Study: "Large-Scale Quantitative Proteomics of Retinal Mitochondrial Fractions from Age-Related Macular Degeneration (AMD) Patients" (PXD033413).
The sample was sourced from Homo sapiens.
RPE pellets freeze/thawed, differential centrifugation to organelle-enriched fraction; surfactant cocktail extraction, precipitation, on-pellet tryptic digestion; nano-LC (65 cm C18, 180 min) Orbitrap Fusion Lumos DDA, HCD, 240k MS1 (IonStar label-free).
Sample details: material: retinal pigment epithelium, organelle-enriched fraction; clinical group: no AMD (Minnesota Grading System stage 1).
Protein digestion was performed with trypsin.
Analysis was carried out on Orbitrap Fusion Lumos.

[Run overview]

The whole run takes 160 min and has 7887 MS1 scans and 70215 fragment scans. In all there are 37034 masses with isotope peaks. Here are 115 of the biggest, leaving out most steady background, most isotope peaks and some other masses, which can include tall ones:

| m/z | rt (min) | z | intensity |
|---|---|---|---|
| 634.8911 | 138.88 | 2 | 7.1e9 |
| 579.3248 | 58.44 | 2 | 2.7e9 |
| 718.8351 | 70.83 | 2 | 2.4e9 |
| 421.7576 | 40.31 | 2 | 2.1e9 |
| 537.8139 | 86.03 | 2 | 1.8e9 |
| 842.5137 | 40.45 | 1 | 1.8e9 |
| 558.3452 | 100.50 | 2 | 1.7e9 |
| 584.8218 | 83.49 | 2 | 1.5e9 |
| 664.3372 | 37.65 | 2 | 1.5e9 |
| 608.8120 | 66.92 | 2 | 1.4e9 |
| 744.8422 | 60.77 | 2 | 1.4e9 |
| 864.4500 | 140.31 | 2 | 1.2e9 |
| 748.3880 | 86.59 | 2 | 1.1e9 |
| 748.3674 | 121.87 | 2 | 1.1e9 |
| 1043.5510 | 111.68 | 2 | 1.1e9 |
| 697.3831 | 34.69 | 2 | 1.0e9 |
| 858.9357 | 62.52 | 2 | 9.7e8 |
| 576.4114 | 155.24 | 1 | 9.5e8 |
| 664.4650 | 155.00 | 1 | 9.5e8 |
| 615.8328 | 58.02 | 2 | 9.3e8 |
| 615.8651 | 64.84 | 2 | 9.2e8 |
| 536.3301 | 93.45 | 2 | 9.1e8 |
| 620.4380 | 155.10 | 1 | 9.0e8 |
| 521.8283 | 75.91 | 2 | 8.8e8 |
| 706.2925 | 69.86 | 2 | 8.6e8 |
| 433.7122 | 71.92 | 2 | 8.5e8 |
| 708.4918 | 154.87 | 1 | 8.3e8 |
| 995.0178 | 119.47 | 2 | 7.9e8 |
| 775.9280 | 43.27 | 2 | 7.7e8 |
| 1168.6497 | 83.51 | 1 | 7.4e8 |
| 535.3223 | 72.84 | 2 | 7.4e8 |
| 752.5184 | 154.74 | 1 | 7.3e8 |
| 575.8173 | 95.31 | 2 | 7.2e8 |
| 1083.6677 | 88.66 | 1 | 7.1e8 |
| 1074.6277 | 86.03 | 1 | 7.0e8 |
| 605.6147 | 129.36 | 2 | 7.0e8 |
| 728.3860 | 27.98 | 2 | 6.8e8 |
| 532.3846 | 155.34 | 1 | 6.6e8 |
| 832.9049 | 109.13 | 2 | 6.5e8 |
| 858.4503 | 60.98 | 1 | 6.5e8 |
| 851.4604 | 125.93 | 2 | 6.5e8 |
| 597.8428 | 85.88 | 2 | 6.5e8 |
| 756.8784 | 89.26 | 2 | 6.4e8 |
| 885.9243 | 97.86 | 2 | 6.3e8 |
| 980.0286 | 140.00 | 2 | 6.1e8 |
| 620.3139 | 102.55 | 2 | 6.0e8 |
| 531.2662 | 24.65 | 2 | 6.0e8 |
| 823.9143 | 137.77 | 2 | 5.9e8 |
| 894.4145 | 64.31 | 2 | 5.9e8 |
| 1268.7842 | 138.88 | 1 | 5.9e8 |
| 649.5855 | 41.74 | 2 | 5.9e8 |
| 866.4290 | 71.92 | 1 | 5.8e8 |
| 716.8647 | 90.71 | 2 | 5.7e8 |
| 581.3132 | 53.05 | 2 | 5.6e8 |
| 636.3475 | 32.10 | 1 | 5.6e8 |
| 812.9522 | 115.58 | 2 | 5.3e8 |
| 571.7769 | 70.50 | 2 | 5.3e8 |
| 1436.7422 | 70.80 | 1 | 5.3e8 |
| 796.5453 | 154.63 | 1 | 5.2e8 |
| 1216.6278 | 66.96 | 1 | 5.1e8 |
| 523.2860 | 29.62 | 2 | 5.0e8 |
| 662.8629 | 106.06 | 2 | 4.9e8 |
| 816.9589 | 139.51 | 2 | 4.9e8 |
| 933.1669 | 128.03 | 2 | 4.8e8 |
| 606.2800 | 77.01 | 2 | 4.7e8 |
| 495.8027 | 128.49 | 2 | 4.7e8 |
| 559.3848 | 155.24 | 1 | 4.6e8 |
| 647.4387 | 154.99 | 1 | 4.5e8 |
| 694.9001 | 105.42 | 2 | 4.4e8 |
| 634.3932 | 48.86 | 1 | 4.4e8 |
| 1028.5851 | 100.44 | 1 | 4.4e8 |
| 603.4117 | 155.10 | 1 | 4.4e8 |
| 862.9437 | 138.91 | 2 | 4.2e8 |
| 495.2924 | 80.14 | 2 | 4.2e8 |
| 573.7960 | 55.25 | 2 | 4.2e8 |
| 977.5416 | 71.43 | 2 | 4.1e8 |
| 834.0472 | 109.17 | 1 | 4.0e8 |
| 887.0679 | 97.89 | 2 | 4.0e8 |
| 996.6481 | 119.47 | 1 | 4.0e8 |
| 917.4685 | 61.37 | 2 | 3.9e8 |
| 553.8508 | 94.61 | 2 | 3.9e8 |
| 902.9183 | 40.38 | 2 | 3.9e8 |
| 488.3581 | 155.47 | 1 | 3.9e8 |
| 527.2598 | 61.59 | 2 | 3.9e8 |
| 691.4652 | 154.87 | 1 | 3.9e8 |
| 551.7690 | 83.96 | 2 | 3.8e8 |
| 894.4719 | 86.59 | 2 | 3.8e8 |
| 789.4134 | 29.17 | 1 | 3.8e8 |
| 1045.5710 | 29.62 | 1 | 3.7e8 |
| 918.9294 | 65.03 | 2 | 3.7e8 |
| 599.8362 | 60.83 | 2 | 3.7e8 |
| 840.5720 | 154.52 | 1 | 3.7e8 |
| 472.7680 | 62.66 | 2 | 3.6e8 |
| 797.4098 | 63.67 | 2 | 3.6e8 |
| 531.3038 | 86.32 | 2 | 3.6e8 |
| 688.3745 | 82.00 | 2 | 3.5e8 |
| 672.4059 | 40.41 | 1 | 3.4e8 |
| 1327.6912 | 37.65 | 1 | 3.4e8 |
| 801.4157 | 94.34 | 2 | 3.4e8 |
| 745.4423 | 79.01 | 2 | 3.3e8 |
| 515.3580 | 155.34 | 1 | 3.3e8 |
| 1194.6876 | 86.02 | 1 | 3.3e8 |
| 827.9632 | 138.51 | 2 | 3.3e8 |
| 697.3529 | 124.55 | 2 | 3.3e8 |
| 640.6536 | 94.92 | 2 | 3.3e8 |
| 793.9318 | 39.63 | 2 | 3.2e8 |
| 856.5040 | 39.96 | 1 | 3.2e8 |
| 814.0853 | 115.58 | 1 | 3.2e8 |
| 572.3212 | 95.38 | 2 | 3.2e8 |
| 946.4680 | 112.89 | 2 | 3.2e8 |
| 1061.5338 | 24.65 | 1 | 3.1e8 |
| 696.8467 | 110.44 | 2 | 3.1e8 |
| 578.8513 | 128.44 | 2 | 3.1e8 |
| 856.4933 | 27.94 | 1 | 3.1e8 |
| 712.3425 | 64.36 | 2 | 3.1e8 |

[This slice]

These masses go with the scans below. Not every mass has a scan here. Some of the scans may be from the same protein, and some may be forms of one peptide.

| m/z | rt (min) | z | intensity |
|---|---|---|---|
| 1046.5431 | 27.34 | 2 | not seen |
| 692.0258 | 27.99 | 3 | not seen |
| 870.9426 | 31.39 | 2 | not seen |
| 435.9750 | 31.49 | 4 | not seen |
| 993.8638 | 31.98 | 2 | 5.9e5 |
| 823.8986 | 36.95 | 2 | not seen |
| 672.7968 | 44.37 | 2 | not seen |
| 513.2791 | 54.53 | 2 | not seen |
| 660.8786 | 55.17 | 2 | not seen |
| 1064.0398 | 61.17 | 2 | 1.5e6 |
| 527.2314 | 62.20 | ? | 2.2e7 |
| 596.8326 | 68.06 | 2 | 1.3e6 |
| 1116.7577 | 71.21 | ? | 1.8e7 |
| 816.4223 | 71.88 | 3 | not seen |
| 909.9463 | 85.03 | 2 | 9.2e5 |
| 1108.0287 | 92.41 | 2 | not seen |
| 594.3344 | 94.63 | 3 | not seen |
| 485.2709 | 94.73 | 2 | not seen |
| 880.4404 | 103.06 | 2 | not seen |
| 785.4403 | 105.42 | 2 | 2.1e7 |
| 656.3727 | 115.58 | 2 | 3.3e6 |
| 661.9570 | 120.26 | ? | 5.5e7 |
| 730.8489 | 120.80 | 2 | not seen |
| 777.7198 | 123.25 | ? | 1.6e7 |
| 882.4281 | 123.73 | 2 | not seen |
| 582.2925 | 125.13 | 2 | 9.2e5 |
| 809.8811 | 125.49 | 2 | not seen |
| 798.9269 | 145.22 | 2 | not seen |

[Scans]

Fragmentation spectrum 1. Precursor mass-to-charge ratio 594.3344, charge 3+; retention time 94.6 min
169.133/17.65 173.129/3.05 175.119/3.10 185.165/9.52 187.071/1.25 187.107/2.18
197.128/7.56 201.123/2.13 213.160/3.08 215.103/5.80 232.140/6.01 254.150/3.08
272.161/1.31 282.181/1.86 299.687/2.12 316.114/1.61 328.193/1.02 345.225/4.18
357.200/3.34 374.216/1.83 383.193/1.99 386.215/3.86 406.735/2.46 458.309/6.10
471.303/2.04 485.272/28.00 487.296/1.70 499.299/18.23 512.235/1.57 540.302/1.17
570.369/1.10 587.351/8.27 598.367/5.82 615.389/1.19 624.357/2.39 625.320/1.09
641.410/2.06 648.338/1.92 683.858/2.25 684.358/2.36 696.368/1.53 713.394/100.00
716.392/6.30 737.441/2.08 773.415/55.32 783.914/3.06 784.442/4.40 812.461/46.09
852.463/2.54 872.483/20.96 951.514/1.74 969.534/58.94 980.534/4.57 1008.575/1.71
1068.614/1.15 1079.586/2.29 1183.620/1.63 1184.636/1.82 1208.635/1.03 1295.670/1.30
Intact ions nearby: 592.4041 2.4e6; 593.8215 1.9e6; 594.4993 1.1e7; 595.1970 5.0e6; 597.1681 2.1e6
Identified fragments:
y1 175.12
y2 232.14
y3 345.23
y4 458.31
y5 587.35
y6 716.39
y7 773.42
y8 872.48
y9 969.53
y9++ 485.27
y10 1068.61
b4 386.22
b5 499.30
b6 598.37
b6++ 299.69
b7 713.39
b7++ 357.20
b8 812.46
b8++ 406.74
b10 1008.58
b7-NH3 696.37
a5 471.30
a6 570.37
int. VP-CO 169.13
int. GE 187.07
int. VD-CO 187.11
int. VP 197.13
int. VD 215.10
int. PVG 254.15
int. GEE 316.11
int. PVGE 383.19
int. PVGEE 512.24
int. PVGEEL 625.32
Rank 1: RTGAIVDVPVGEELLGR (confident)
Source protein: ATP synthase F(1) complex subunit alpha, mitochondrial (ATP5F1A, P25705)
Likely co-fragmented peptide: LVSLASEVQDLHLAQR/3 at m/z 593.66, with b2 213.16, y3 374.22, y4 487.30, y5 624.36, y6 737.44, y7 852.46, y8 980.53, y10 1208.64, y11 1295.67

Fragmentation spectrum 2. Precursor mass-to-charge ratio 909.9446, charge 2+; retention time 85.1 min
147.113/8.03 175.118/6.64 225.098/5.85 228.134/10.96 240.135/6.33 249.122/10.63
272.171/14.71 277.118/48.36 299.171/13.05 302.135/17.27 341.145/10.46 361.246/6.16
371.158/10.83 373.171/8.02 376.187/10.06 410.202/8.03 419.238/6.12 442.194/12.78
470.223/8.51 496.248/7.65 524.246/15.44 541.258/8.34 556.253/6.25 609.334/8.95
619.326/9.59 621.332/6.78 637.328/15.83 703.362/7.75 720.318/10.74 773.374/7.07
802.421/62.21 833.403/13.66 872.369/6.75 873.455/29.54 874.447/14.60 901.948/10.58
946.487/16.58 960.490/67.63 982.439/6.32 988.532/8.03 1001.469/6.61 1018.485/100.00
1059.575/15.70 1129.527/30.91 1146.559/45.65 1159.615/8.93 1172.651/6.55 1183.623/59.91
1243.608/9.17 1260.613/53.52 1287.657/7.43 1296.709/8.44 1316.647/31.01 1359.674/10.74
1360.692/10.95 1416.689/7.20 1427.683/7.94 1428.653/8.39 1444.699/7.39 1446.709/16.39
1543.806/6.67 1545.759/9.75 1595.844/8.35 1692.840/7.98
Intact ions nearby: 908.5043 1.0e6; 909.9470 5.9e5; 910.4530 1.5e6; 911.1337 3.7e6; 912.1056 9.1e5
Identified fragments:
y1 175.12
y2 272.17
y3 419.24
y7 802.42
y8 873.46
y9 960.49
y10 1146.56
y11 1260.61
y12 1359.67
y13 1446.71
b3 302.14
b4 373.17
y10-NH3 1129.53
b5-H2O 442.19
b6-H2O 541.26
Rank 1: SDVASVNWSAPSQAFPR (confident)
Source protein: Tubulin-specific chaperone D (TBCD, Q9BTW9)
Likely co-fragmented peptide: HSEGLLPVITPMAGNQR/2 at m/z 910.48, with b2 225.10, b5 524.25, b6 637.33, y7 773.37, y11 1183.62, y12 1296.71, y15 1595.84

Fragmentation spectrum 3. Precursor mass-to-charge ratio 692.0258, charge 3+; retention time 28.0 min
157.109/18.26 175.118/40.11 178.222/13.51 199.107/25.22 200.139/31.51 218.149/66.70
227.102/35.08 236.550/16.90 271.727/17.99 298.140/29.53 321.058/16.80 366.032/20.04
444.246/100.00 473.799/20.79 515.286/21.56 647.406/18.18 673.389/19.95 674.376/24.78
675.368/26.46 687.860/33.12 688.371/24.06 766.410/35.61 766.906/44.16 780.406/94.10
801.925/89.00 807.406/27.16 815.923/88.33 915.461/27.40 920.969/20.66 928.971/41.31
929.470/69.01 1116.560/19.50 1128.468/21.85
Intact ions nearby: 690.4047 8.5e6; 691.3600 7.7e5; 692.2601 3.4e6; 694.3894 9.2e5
Identified fragments:
y2 218.15
y4 444.25
y5 515.29
y11 1128.47
b8++ 473.80
b12++ 687.86
b14++ 780.41
b15++ 815.92
b17++ 928.97
y2-H2O 200.14
b3-H2O++ 175.12
b15-NH3++ 807.41
int. PE-CO 199.11
int. PE 227.10
int. APE 298.14
b17++ 13C 929.47
Rank 1: RPLRPQVVTDD(-h2o)DGQAPEAK (doubtful); else RPLRPQVVTDDD(-h2o)GQAPEAK (doubtful); else RPLRPQVVTD(-h2o)DDGQAPEAK (doubtful); else RPLRPQVVT(-h2o)DDDGQAPEAK (doubtful)
Too few site-determining ions to place the modification firmly.
Source protein: Adipocyte plasma membrane-associated protein (APMAP, Q9HDC9), if the peptide is right

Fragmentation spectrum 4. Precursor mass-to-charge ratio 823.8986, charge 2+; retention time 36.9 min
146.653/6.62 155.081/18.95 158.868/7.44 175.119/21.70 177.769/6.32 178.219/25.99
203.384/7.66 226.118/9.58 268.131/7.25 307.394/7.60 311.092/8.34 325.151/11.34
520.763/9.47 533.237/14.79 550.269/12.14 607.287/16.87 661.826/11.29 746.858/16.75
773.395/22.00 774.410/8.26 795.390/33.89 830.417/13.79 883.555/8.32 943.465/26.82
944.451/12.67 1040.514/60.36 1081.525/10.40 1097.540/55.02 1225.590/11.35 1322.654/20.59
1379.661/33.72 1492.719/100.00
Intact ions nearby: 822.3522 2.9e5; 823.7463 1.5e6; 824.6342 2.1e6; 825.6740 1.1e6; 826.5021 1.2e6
Identified fragments:
y1 175.12
y7 773.40
y8 830.42
y9 943.47
y10 1040.51
y10++ 520.76
y11 1097.54
y12 1225.59
y13 1322.65
y13++ 661.83
y14 1379.66
y15 1492.72
y15++ 746.86
y16++ 795.39
b2 155.08
b3 268.13
b4 325.15
b6 550.27
b7 607.29
b6-NH3 533.24
int. PQ 226.12
Rank 1: GPP(ox)GPQGPP(ox)GPP(ox)GPSFR (leaning)
Source protein: Collagen alpha-1(XVIII) chain (COL18A1, P39060), if the peptide is right

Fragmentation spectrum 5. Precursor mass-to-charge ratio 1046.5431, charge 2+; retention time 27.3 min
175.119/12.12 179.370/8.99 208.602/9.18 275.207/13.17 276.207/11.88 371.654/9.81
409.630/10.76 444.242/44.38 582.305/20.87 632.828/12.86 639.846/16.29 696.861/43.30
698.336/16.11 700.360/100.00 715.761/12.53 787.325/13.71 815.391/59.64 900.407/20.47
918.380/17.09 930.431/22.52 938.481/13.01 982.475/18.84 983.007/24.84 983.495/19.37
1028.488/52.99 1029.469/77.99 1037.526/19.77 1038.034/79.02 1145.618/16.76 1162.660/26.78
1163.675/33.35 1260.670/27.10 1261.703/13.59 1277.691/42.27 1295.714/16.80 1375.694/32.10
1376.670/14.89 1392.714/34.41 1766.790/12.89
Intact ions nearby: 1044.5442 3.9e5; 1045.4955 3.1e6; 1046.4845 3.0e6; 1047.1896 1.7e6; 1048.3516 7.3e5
Identified fragments:
y4 444.24
y7 700.36
y8 815.39
b10 1162.66
b11 1277.69
b12 1392.71
b12++ 696.86
b11-NH3 1260.67
b12-NH3 1375.69
prec-H2O++ 1037.53
prec-NH3++ 1038.03
Rank 1: RPLRPQVVTDDDGQAPEAK (tentative)
Source protein: Adipocyte plasma membrane-associated protein (APMAP, Q9HDC9), if the peptide is right

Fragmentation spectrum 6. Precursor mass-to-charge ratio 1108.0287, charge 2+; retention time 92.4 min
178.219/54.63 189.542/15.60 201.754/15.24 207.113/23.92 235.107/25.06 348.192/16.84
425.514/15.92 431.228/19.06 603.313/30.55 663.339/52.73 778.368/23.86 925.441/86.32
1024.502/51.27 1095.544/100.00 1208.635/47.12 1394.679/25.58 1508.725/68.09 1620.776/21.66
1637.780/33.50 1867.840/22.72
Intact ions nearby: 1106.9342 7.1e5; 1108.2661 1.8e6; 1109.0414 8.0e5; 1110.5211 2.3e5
Identified fragments:
y6 663.34
y7 778.37
y8 925.44
y9 1024.50
y10 1095.54
y11 1208.64
y14 1508.73
y15 1637.78
y17 1867.84
b2 235.11
b3 348.19
y15-NH3 1620.78
b4-H2O 431.23
a2 207.11
Rank 1: AYLTEEN(deam)GQIAVFDATNTTR (tentative); else AYLTEENGQ(deam)IAVFDATNTTR (tentative)
Too few site-determining ions to place the modification firmly.
Source protein: 6-phosphofructo-2-kinase/fructose-2,6-bisphosphatase 2 (PFKFB2, O60825)

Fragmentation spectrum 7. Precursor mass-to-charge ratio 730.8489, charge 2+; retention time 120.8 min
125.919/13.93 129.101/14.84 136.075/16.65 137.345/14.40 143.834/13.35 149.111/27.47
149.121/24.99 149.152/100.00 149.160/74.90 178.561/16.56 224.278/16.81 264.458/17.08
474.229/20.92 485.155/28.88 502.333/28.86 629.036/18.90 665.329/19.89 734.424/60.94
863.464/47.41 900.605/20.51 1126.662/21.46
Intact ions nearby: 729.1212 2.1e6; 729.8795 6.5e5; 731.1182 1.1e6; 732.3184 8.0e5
Identified fragments:
y4 502.33
y6 734.42
y7 863.46
b4 485.16
Rank 1: (pyro)-QEEDLETMTILR (fairly confident)
Source protein: Optineurin (OPTN, Q96CV9)

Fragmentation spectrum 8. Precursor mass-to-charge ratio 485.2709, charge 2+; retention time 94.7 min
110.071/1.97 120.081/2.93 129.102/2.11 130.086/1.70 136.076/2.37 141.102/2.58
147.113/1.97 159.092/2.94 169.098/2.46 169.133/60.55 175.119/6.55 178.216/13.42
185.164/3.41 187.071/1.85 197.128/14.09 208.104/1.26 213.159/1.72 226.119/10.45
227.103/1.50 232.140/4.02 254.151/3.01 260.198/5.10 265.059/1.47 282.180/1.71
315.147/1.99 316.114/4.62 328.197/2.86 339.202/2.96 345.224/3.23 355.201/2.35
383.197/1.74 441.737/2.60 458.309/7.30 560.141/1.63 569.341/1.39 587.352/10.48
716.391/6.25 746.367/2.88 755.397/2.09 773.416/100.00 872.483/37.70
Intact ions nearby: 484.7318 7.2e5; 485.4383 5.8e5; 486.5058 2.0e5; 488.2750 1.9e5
Against scan 1, this peptide measures about 811.45 Da lighter. The peaks in common include that scan's y1, y2, y3, y4, y5, y6, y7 and y8.
Identified fragments:
y1 175.12
y2 232.14
y3 345.22
y4 458.31
y5 587.35
y6 716.39
y7 773.42
y8 872.48
b2 197.13
b3 254.15
b4 383.20
y3-NH3 328.20
y5-H2O 569.34
y7-H2O 755.40
a2 169.13
int. GE 187.07
int. GEE 316.11
Rank 1: PVGEELLGR (confident)
Source protein: ATP synthase F(1) complex subunit alpha, mitochondrial (ATP5F1A, P25705)

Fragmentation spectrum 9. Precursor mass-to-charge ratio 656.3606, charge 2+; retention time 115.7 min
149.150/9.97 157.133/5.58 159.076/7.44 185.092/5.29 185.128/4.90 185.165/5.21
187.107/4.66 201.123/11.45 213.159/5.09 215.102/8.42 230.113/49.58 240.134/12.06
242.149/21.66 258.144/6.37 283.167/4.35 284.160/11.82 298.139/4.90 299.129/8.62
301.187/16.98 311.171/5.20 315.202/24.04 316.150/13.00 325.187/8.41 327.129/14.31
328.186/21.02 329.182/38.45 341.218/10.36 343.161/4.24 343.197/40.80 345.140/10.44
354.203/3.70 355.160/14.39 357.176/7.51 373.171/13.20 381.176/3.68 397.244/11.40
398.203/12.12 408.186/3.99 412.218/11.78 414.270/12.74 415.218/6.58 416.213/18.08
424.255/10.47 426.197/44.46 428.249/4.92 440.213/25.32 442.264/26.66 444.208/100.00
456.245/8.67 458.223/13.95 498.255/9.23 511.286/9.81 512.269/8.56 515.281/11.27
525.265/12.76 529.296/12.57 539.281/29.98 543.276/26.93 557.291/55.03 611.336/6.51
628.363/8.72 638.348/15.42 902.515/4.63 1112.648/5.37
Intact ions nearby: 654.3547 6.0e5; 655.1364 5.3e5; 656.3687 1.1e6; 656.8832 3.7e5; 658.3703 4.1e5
Identified fragments: no ion series assigned
Rank 1: unassigned

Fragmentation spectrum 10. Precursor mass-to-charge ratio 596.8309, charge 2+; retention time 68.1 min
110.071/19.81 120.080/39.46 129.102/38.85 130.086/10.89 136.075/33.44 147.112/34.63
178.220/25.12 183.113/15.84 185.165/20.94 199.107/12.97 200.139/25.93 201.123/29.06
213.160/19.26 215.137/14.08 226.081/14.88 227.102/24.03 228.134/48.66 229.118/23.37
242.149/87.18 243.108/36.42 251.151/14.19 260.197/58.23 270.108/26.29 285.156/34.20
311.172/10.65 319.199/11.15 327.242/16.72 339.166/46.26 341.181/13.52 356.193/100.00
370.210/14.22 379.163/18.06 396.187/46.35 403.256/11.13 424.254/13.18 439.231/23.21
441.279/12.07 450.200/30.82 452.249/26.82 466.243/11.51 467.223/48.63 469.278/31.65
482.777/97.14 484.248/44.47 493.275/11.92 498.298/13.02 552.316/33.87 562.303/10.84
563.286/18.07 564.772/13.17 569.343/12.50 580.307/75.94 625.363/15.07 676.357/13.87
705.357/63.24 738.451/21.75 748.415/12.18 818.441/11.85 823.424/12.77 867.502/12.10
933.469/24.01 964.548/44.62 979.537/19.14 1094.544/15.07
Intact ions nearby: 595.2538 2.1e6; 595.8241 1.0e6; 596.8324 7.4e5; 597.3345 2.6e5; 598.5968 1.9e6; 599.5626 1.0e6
Identified fragments:
y1 147.11
y2 260.20
y5 625.36
y6 738.45
y7 867.50
y8 964.55
y8++ 482.78
b2 229.12
b6 705.36
b7 818.44
b8 933.47
y1-H2O 129.10
y1-NH3 130.09
a2 201.12
int. ELHL 493.28
imm(H) 110.07
Rank 1: LDPELHLDIK (confident)
Source protein: Interleukin enhancer-binding factor 2 (ILF2, Q12905)

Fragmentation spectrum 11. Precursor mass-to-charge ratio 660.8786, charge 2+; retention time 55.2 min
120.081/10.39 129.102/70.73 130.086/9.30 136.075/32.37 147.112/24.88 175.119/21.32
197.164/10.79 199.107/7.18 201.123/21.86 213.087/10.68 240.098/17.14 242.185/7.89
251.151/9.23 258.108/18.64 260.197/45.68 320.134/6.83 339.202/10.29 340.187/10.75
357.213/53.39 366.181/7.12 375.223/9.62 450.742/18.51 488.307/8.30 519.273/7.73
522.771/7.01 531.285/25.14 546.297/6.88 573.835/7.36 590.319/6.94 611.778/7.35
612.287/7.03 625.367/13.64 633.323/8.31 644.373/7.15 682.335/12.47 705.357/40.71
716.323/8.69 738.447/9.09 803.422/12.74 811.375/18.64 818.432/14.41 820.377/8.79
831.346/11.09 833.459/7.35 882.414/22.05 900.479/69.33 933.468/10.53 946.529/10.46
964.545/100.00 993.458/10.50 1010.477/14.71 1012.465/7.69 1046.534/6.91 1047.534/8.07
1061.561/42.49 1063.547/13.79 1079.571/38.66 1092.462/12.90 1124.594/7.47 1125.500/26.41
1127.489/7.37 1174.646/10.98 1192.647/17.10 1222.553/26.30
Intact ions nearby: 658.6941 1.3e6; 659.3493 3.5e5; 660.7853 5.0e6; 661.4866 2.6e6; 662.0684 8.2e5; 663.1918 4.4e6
Compared with scan 10, the neutral mass is about 128.10 Da heavier. Recurring here: scan 10's y1, y2, y5, y6 and y8. Shifted by that mass: scan 10's b2 to 357.21 (b3 here), b6 to 833.46 (b7 here), b7 to 946.53 (b8 here), b8 to 1061.56 (b9 here).
Identified fragments:
y1 147.11
y2 260.20
y3 375.22
y4 488.31
y5 625.37
y6 738.45
y8 964.55
y9 1079.57
y10 1192.65
b2 242.19
b3 357.21
b7 833.46
b8 946.53
b9 1061.56
b9++ 531.29
b10 1174.65
y1-H2O 129.10
y1-NH3 130.09
b3-H2O 339.20
b3-NH3 340.19
b9-NH3++ 522.77
int. PELHLD 705.36
Rank 1: KLDPELHLDIK (confident)
Source protein: Interleukin enhancer-binding factor 2 (ILF2, Q12905)

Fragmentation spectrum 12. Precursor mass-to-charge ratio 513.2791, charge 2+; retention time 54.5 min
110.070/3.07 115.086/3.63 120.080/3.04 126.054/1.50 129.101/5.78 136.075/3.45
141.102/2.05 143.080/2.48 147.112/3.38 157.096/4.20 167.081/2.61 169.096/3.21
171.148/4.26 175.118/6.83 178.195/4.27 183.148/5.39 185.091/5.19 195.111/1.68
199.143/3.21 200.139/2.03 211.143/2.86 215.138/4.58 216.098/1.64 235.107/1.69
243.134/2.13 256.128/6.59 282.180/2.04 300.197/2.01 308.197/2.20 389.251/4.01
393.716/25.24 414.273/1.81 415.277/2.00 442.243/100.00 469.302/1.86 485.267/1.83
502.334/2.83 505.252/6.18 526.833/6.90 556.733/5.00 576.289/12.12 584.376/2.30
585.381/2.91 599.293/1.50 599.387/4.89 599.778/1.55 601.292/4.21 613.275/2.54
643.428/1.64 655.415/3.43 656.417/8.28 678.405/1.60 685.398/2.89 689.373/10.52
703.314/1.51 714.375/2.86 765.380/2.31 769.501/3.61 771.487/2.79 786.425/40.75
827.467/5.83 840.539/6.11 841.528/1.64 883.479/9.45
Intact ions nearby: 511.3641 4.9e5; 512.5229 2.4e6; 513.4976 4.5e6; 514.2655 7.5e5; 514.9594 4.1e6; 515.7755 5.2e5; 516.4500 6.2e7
Identified fragments:
y1 175.12
y4 505.25
y5 576.29
y6 689.37
y7 786.43
y7++ 393.72
y8 883.48
y8++ 442.24
b2 143.08
a2 115.09
int. AP-CO 141.10
int. AP 169.10
int. PL-CO 183.15
int. PP 195.11
int. PL 211.14
int. PLA 282.18
int. PPL 308.20
Rank 1: AAPPLAGWSR (confident)
Source protein: Rhodopsin (RHO, P08100)

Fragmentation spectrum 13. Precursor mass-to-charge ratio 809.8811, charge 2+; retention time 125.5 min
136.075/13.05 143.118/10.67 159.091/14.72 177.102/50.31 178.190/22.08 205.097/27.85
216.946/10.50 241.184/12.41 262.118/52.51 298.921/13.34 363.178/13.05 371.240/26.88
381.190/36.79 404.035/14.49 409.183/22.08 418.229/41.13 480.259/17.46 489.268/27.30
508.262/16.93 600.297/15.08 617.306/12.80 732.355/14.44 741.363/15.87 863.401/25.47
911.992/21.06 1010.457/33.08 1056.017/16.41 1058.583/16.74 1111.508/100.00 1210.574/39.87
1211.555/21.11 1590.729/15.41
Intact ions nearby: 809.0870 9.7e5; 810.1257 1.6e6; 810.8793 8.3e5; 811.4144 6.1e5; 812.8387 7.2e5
Identified fragments:
y4 418.23
y5 489.27
y7 732.36
y8 863.40
y9 1010.46
y10 1111.51
y11 1210.57
b2 205.10
b3 262.12
b4 409.18
b5 508.26
y6-NH3 600.30
a2 177.10
a4 381.19
a5 480.26
Rank 1: GFGFVTFMDQAGVDK (confident)
Source protein: RNA-binding protein Musashi homolog 1 (MSI1, O43347)

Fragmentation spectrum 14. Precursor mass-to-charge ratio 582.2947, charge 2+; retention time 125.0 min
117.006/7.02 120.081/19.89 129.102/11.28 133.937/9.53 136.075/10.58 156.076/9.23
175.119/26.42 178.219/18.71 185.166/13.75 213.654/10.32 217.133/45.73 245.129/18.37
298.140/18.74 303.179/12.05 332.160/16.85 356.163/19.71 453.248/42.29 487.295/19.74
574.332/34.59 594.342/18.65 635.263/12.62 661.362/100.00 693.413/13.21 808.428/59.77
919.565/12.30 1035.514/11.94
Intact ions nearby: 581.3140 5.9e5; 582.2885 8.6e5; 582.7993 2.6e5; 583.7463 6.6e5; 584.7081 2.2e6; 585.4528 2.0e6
Identified fragments:
y1 175.12
y2 303.18
y4 487.30
y5 574.33
y6 661.36
y7 808.43
y8++ 453.25
b3 356.16
y9-NH3 1035.51
int. FP-CO 217.13
int. FP 245.13
int. PFS 332.16
imm(F) 120.08
Rank 1: (pyro)-QFPFSSALQR (confident)
Source protein: Polyamine-transporting ATPase 13A3 (ATP13A3, Q9H7F0) (or a close relative)

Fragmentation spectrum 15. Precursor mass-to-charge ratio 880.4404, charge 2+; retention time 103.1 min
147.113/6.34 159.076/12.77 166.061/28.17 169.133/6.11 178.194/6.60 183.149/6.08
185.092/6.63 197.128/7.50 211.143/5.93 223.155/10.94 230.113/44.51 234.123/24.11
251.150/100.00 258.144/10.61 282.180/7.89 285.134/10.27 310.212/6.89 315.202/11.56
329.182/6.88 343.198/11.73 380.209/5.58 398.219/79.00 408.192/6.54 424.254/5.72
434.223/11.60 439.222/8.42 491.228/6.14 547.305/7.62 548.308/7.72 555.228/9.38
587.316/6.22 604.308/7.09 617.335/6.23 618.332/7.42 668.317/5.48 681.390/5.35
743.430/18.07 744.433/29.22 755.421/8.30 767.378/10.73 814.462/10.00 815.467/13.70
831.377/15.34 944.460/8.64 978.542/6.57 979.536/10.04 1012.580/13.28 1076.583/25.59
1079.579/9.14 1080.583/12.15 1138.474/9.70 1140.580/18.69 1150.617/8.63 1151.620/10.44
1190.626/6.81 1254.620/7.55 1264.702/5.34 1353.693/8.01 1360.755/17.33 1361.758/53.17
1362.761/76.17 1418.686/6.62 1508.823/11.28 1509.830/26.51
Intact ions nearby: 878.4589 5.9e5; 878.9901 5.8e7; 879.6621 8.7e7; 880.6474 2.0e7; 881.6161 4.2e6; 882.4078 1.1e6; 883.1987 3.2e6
Identified fragments:
y1 147.11
y3 408.19
y4 555.23
y5 668.32
y6 831.38
y7 944.46
y9 1140.58
y10 1254.62
b2 159.08
b3 230.11
b4 343.20
y4-CH4SO 491.23
y6-CH4SO 767.38
y8-CH4SO 979.54
y9-CH4SO 1076.58
y10-CH4SO 1190.63
y11-CH4SO 1353.69
a4 315.20
Rank 1: SAAIYNPVIYIM(ox)M(ox)NK (confident)
Source protein: Rhodopsin (RHO, P08100)
Likely co-fragmented peptide: IHFPLATYAPVISAEK/2 at m/z 878.98, with b2 251.15, b3 398.22, y4 434.22, y5 547.31, y7 743.43, y8 814.46

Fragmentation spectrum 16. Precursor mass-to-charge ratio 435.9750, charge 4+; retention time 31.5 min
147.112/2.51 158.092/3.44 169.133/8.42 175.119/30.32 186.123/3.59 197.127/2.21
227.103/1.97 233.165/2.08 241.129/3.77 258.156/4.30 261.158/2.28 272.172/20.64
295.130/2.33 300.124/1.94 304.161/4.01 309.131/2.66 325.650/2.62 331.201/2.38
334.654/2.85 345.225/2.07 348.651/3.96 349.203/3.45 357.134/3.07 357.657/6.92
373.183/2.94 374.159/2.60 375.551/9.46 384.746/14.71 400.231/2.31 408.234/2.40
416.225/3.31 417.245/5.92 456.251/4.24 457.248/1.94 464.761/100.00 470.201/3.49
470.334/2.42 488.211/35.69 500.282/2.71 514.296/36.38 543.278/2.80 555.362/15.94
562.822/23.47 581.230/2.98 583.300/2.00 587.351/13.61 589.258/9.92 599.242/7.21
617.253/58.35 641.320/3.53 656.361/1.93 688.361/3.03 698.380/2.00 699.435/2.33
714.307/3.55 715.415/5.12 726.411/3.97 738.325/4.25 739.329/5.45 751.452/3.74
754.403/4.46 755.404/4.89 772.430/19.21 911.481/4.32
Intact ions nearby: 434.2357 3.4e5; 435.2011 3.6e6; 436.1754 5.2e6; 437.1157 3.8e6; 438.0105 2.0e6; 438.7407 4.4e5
Identified fragments:
y1 175.12
y3 345.23
y5 555.36
y7++ 384.75
y8++ 464.76
y9++ 514.30
y10++ 562.82
y10+++ 375.55
b2 258.16
b3 373.18
b4 488.21
b5 617.25
b5++ 309.13
b6 714.31
b6++ 357.66
y1-NH3 158.09
y7-NH3 751.45
y8-NH3 911.48
y8-NH3++ 456.25
b2-NH3 241.13
b4-H2O 470.20
b5-H2O 599.24
b5-H2O++ 300.12
b6-H2O++ 348.65
a5 589.26
int. PV-CO 169.13
int. PV 197.13
int. EP 227.10
int. C(cam)GR 374.16
Rank 1: TRDDEPVC(cam)GRPLGIR (confident)
Source protein: Adipocyte plasma membrane-associated protein (APMAP, Q9HDC9)

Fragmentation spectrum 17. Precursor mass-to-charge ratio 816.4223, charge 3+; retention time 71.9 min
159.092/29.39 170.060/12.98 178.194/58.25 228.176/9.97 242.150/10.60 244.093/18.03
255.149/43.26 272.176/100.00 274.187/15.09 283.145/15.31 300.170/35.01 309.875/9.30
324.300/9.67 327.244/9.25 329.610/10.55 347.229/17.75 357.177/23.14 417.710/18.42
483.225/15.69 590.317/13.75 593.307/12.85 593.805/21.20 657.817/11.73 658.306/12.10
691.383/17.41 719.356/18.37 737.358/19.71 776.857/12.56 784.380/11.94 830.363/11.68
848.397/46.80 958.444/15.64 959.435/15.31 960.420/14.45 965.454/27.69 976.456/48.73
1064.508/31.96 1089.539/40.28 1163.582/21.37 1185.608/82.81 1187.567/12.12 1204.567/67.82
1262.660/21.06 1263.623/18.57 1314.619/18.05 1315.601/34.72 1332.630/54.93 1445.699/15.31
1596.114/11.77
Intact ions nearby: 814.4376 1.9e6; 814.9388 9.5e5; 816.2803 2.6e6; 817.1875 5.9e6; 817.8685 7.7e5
Identified fragments:
y2 274.19
y10 1185.61
y10++ 593.31
b7 737.36
b8++ 417.71
b9 965.45
b9++ 483.23
b10 1064.51
b11 1163.58
b12 1262.66
b7-H2O 719.36
Rank 1: RPEGPAEPMVVVPVDVEKEDVR (fairly confident)
Source protein: Protein-tyrosine kinase 2-beta (PTK2B, Q14289)

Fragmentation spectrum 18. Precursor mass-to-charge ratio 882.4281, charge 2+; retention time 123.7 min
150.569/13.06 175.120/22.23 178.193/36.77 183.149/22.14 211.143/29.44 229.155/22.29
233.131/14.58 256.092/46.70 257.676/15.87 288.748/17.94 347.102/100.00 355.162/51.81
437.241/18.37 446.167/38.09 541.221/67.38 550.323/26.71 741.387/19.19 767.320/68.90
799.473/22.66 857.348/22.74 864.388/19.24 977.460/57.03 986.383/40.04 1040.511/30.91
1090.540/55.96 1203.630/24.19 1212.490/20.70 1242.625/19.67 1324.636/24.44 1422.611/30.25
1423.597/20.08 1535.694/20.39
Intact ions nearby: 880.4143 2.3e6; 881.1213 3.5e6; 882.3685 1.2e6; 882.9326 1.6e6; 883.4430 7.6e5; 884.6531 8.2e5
Identified fragments:
y2 229.16
b3 347.10
b4 446.17
b8 857.35
b9 986.38
b11 1212.49
b13 1422.61
b14 1535.69
y2-H2O 211.14
y11-H2O 1203.63
int. QEP 355.16
int. PEPI 437.24
int. PGEQE 541.22
int. PEPIL 550.32
Rank 1: GEC(cam)VPGEQEPEPILIP (fairly confident)
Source protein: Protein AMBP (AMBP, P02760)

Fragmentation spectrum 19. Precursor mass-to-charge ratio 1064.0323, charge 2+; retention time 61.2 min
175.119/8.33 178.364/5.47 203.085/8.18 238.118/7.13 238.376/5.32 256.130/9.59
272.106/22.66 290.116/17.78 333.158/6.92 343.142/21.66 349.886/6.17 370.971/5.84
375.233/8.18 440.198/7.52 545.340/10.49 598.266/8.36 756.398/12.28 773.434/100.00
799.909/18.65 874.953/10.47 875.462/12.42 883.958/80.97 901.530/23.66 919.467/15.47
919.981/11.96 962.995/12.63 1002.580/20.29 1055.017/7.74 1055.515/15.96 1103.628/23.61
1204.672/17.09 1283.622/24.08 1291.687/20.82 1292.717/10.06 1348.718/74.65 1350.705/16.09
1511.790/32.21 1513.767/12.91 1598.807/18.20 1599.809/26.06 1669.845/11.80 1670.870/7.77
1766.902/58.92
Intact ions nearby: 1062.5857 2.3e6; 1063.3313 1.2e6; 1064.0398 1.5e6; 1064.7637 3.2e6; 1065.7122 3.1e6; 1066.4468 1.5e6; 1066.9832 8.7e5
Identified fragments:
y1 175.12
y3 375.23
y5 545.34
y7 773.43
y8 901.53
y9 1002.58
y10 1103.63
y11 1204.67
y12 1291.69
y13 1348.72
y14 1511.79
y14++ 756.40
y15 1598.81
y15++ 799.91
y16 1669.85
y17 1766.90
y17++ 883.96
y18++ 919.47
y19++ 963.00
b2 203.09
b3 290.12
y17-H2O++ 874.95
y17-NH3++ 875.46
b3-H2O 272.11
b4-H2O 343.14
b5-H2O 440.20
b7-H2O 598.27
prec-H2O++ 1055.02
prec-NH3++ 1055.52
int. SAP-H2O 238.12
int. SAP 256.13
y15 13C 1599.81
Rank 1: MASAPASYGSTTTKPMGLLSR (confident)
Source protein: Sec1 family domain-containing protein 1 (SCFD1, Q8WVM8)

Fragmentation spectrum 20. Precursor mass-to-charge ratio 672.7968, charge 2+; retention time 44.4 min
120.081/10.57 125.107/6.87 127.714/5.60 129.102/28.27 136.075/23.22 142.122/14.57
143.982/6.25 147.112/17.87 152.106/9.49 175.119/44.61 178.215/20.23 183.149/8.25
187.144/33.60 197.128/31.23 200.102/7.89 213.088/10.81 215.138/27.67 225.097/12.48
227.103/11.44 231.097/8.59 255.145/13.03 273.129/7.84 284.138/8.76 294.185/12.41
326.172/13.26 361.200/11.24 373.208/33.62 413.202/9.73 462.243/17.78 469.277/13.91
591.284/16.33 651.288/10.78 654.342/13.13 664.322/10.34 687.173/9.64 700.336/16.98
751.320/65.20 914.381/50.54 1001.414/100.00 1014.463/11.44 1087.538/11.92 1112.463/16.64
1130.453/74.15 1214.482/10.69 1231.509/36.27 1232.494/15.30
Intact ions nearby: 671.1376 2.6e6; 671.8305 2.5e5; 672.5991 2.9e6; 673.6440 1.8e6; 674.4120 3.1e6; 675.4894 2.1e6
Identified fragments:
y1 175.12
y2 361.20
y3 462.24
y4 591.28
y5 751.32
y6 914.38
y7 1001.41
y8 1130.45
y9 1231.51
b2 215.14
y9-NH3 1214.48
b2-H2O 197.13
b3-H2O 326.17
b4-H2O 413.20
a2 187.14
int. TE-H2O 213.09
int. TE 231.10
imm(Y) 136.08
Rank 1: LTESYC(cam)ETWR (confident)
Source protein: Collagen alpha-1(XVIII) chain (COL18A1, P39060)

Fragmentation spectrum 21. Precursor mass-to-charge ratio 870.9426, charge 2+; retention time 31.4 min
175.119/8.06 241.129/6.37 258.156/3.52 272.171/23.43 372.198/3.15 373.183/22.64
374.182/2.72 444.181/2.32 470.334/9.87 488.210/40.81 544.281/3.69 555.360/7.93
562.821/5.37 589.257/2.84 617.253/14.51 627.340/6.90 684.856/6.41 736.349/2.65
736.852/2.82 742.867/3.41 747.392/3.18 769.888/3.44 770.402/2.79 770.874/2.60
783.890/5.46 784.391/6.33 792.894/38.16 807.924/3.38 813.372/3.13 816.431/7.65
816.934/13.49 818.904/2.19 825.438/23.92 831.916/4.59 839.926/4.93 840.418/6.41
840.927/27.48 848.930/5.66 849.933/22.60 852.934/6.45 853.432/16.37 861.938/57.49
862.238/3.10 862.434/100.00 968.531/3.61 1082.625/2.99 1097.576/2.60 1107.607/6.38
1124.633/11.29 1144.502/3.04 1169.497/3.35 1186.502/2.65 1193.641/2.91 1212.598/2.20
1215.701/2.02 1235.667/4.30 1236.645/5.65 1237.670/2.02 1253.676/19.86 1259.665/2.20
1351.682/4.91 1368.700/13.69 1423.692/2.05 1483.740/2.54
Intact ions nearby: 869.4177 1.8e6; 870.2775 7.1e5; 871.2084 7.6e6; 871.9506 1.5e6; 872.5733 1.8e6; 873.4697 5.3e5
The same neutral mass as scan 16, in a different charge state and at about the same time. Shared peaks include scan 16's b2, b3, b4, b5, y1, y5 and y10++.
Identified fragments:
y1 175.12
y5 555.36
y10 1124.63
y10++ 562.82
y11 1253.68
y11++ 627.34
y12 1368.70
y12++ 684.86
y13 1483.74
b2 258.16
b3 373.18
b4 488.21
b5 617.25
b7 813.37
b14++ 783.89
y10-NH3 1107.61
y11-H2O 1235.67
y11-NH3 1236.65
y12-NH3 1351.68
b2-NH3 241.13
b10-NH3 1169.50
a5 589.26
prec-H2O++ 861.94
prec-NH3++ 862.43
b14++ 13C 784.39
Rank 1: TRDDEPVC(cam)GRPLGIR (confident)
Source protein: Adipocyte plasma membrane-associated protein (APMAP, Q9HDC9)

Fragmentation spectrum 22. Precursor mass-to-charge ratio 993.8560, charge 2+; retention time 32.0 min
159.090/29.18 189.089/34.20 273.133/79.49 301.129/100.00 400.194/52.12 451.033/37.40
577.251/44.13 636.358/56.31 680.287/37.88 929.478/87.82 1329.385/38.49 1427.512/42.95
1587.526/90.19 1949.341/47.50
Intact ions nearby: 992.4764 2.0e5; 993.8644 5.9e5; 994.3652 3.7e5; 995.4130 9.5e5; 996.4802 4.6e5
Identified fragments:
y13 1427.51
y14 1587.53
b2 301.13
b3 400.19
a2 273.13
imm(W) 159.09
Rank 1: NWVC(cam)DTDNDC(cam)GDGSDEK (tentative)
Source protein: Low-density lipoprotein receptor-related protein 2 (LRP2, P98164), if the peptide is right

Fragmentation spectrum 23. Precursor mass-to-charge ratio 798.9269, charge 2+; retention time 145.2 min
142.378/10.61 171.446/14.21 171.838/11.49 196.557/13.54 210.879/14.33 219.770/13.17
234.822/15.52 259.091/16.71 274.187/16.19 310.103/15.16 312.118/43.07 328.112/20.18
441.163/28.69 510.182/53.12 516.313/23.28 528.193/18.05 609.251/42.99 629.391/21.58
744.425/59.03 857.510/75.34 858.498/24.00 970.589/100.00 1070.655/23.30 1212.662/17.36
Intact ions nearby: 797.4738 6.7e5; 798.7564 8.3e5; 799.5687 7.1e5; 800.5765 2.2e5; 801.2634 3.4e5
Identified fragments:
y2 274.19
y4 516.31
y5 629.39
y6 744.43
y7 857.51
y8 970.59
b3 312.12
b4 441.16
b5 528.19
b5-H2O 510.18
b6-H2O 609.25
int. EE 259.09
Rank 1: (pyro)-QAEESVLIDILEVR (confident)
Source protein: VPS10 domain-containing receptor SorCS2 (SORCS2, Q96PQ0)

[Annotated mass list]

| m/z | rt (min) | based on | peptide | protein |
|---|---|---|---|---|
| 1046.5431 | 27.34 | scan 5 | RPLRPQVVTDDDGQAPEAK (uncertain) | APMAP, if the peptide is right |
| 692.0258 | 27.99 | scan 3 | RPLRPQVVTDD(-h2o)DGQAPEAK (only a guess) | APMAP, if the peptide is right |
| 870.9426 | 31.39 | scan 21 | TRDDEPVC(cam)GRPLGIR | APMAP |
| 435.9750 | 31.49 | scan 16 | TRDDEPVC(cam)GRPLGIR | APMAP |
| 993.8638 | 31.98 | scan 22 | NWVC(cam)DTDNDC(cam)GDGSDEK (uncertain) | LRP2, if the peptide is right |
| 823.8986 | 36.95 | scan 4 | GPP(ox)GPQGPP(ox)GPP(ox)GPSFR (uncertain) | COL18A1, if the peptide is right |
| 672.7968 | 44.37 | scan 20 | LTESYC(cam)ETWR | COL18A1 |
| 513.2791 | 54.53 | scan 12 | AAPPLAGWSR | RHO |
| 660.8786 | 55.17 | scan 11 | KLDPELHLDIK | ILF2 |
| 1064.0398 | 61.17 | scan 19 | MASAPASYGSTTTKPMGLLSR | SCFD1 |
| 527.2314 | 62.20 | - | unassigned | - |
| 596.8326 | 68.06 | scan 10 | LDPELHLDIK | ILF2 |
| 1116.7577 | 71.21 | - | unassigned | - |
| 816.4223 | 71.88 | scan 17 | RPEGPAEPMVVVPVDVEKEDVR | PTK2B |
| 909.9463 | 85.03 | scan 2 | SDVASVNWSAPSQAFPR | TBCD |
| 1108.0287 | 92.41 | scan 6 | AYLTEEN(deam)GQIAVFDATNTTR (site uncertain) | PFKFB2 |
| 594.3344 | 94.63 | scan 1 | RTGAIVDVPVGEELLGR | ATP5F1A |
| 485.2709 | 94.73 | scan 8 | PVGEELLGR | ATP5F1A |
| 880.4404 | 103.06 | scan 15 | SAAIYNPVIYIM(ox)M(ox)NK | RHO |
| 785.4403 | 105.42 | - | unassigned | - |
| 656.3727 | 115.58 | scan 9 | unassigned | - |
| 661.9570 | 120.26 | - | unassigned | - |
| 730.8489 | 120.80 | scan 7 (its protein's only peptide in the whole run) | (pyro)-QEEDLETMTILR | OPTN (rests on one peptide) |
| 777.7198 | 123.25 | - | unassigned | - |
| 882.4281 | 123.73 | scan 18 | GEC(cam)VPGEQEPEPILIP | AMBP |
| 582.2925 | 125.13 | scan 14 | (pyro)-QFPFSSALQR | ATP13A3 (or a close relative) |
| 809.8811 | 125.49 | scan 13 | GFGFVTFMDQAGVDK | MSI1 |
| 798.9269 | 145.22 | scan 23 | (pyro)-QAEESVLIDILEVR | SORCS2 |

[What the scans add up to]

- Scans 1 and 8: 2 peptides of ATP synthase F(1) complex subunit alpha, mitochondrial (ATP5F1A, P25705). These scans cover residues 133-149 of its 553 residues.
- Scans 10 and 11: 2 peptides of Interleukin enhancer-binding factor 2 (ILF2, Q12905). These scans cover residues 186-196 of its 390 residues.
- Scans 12 and 15: 2 peptides of Rhodopsin (RHO, P08100). These scans cover residues 168-177 and 297-311 of its 348 residues.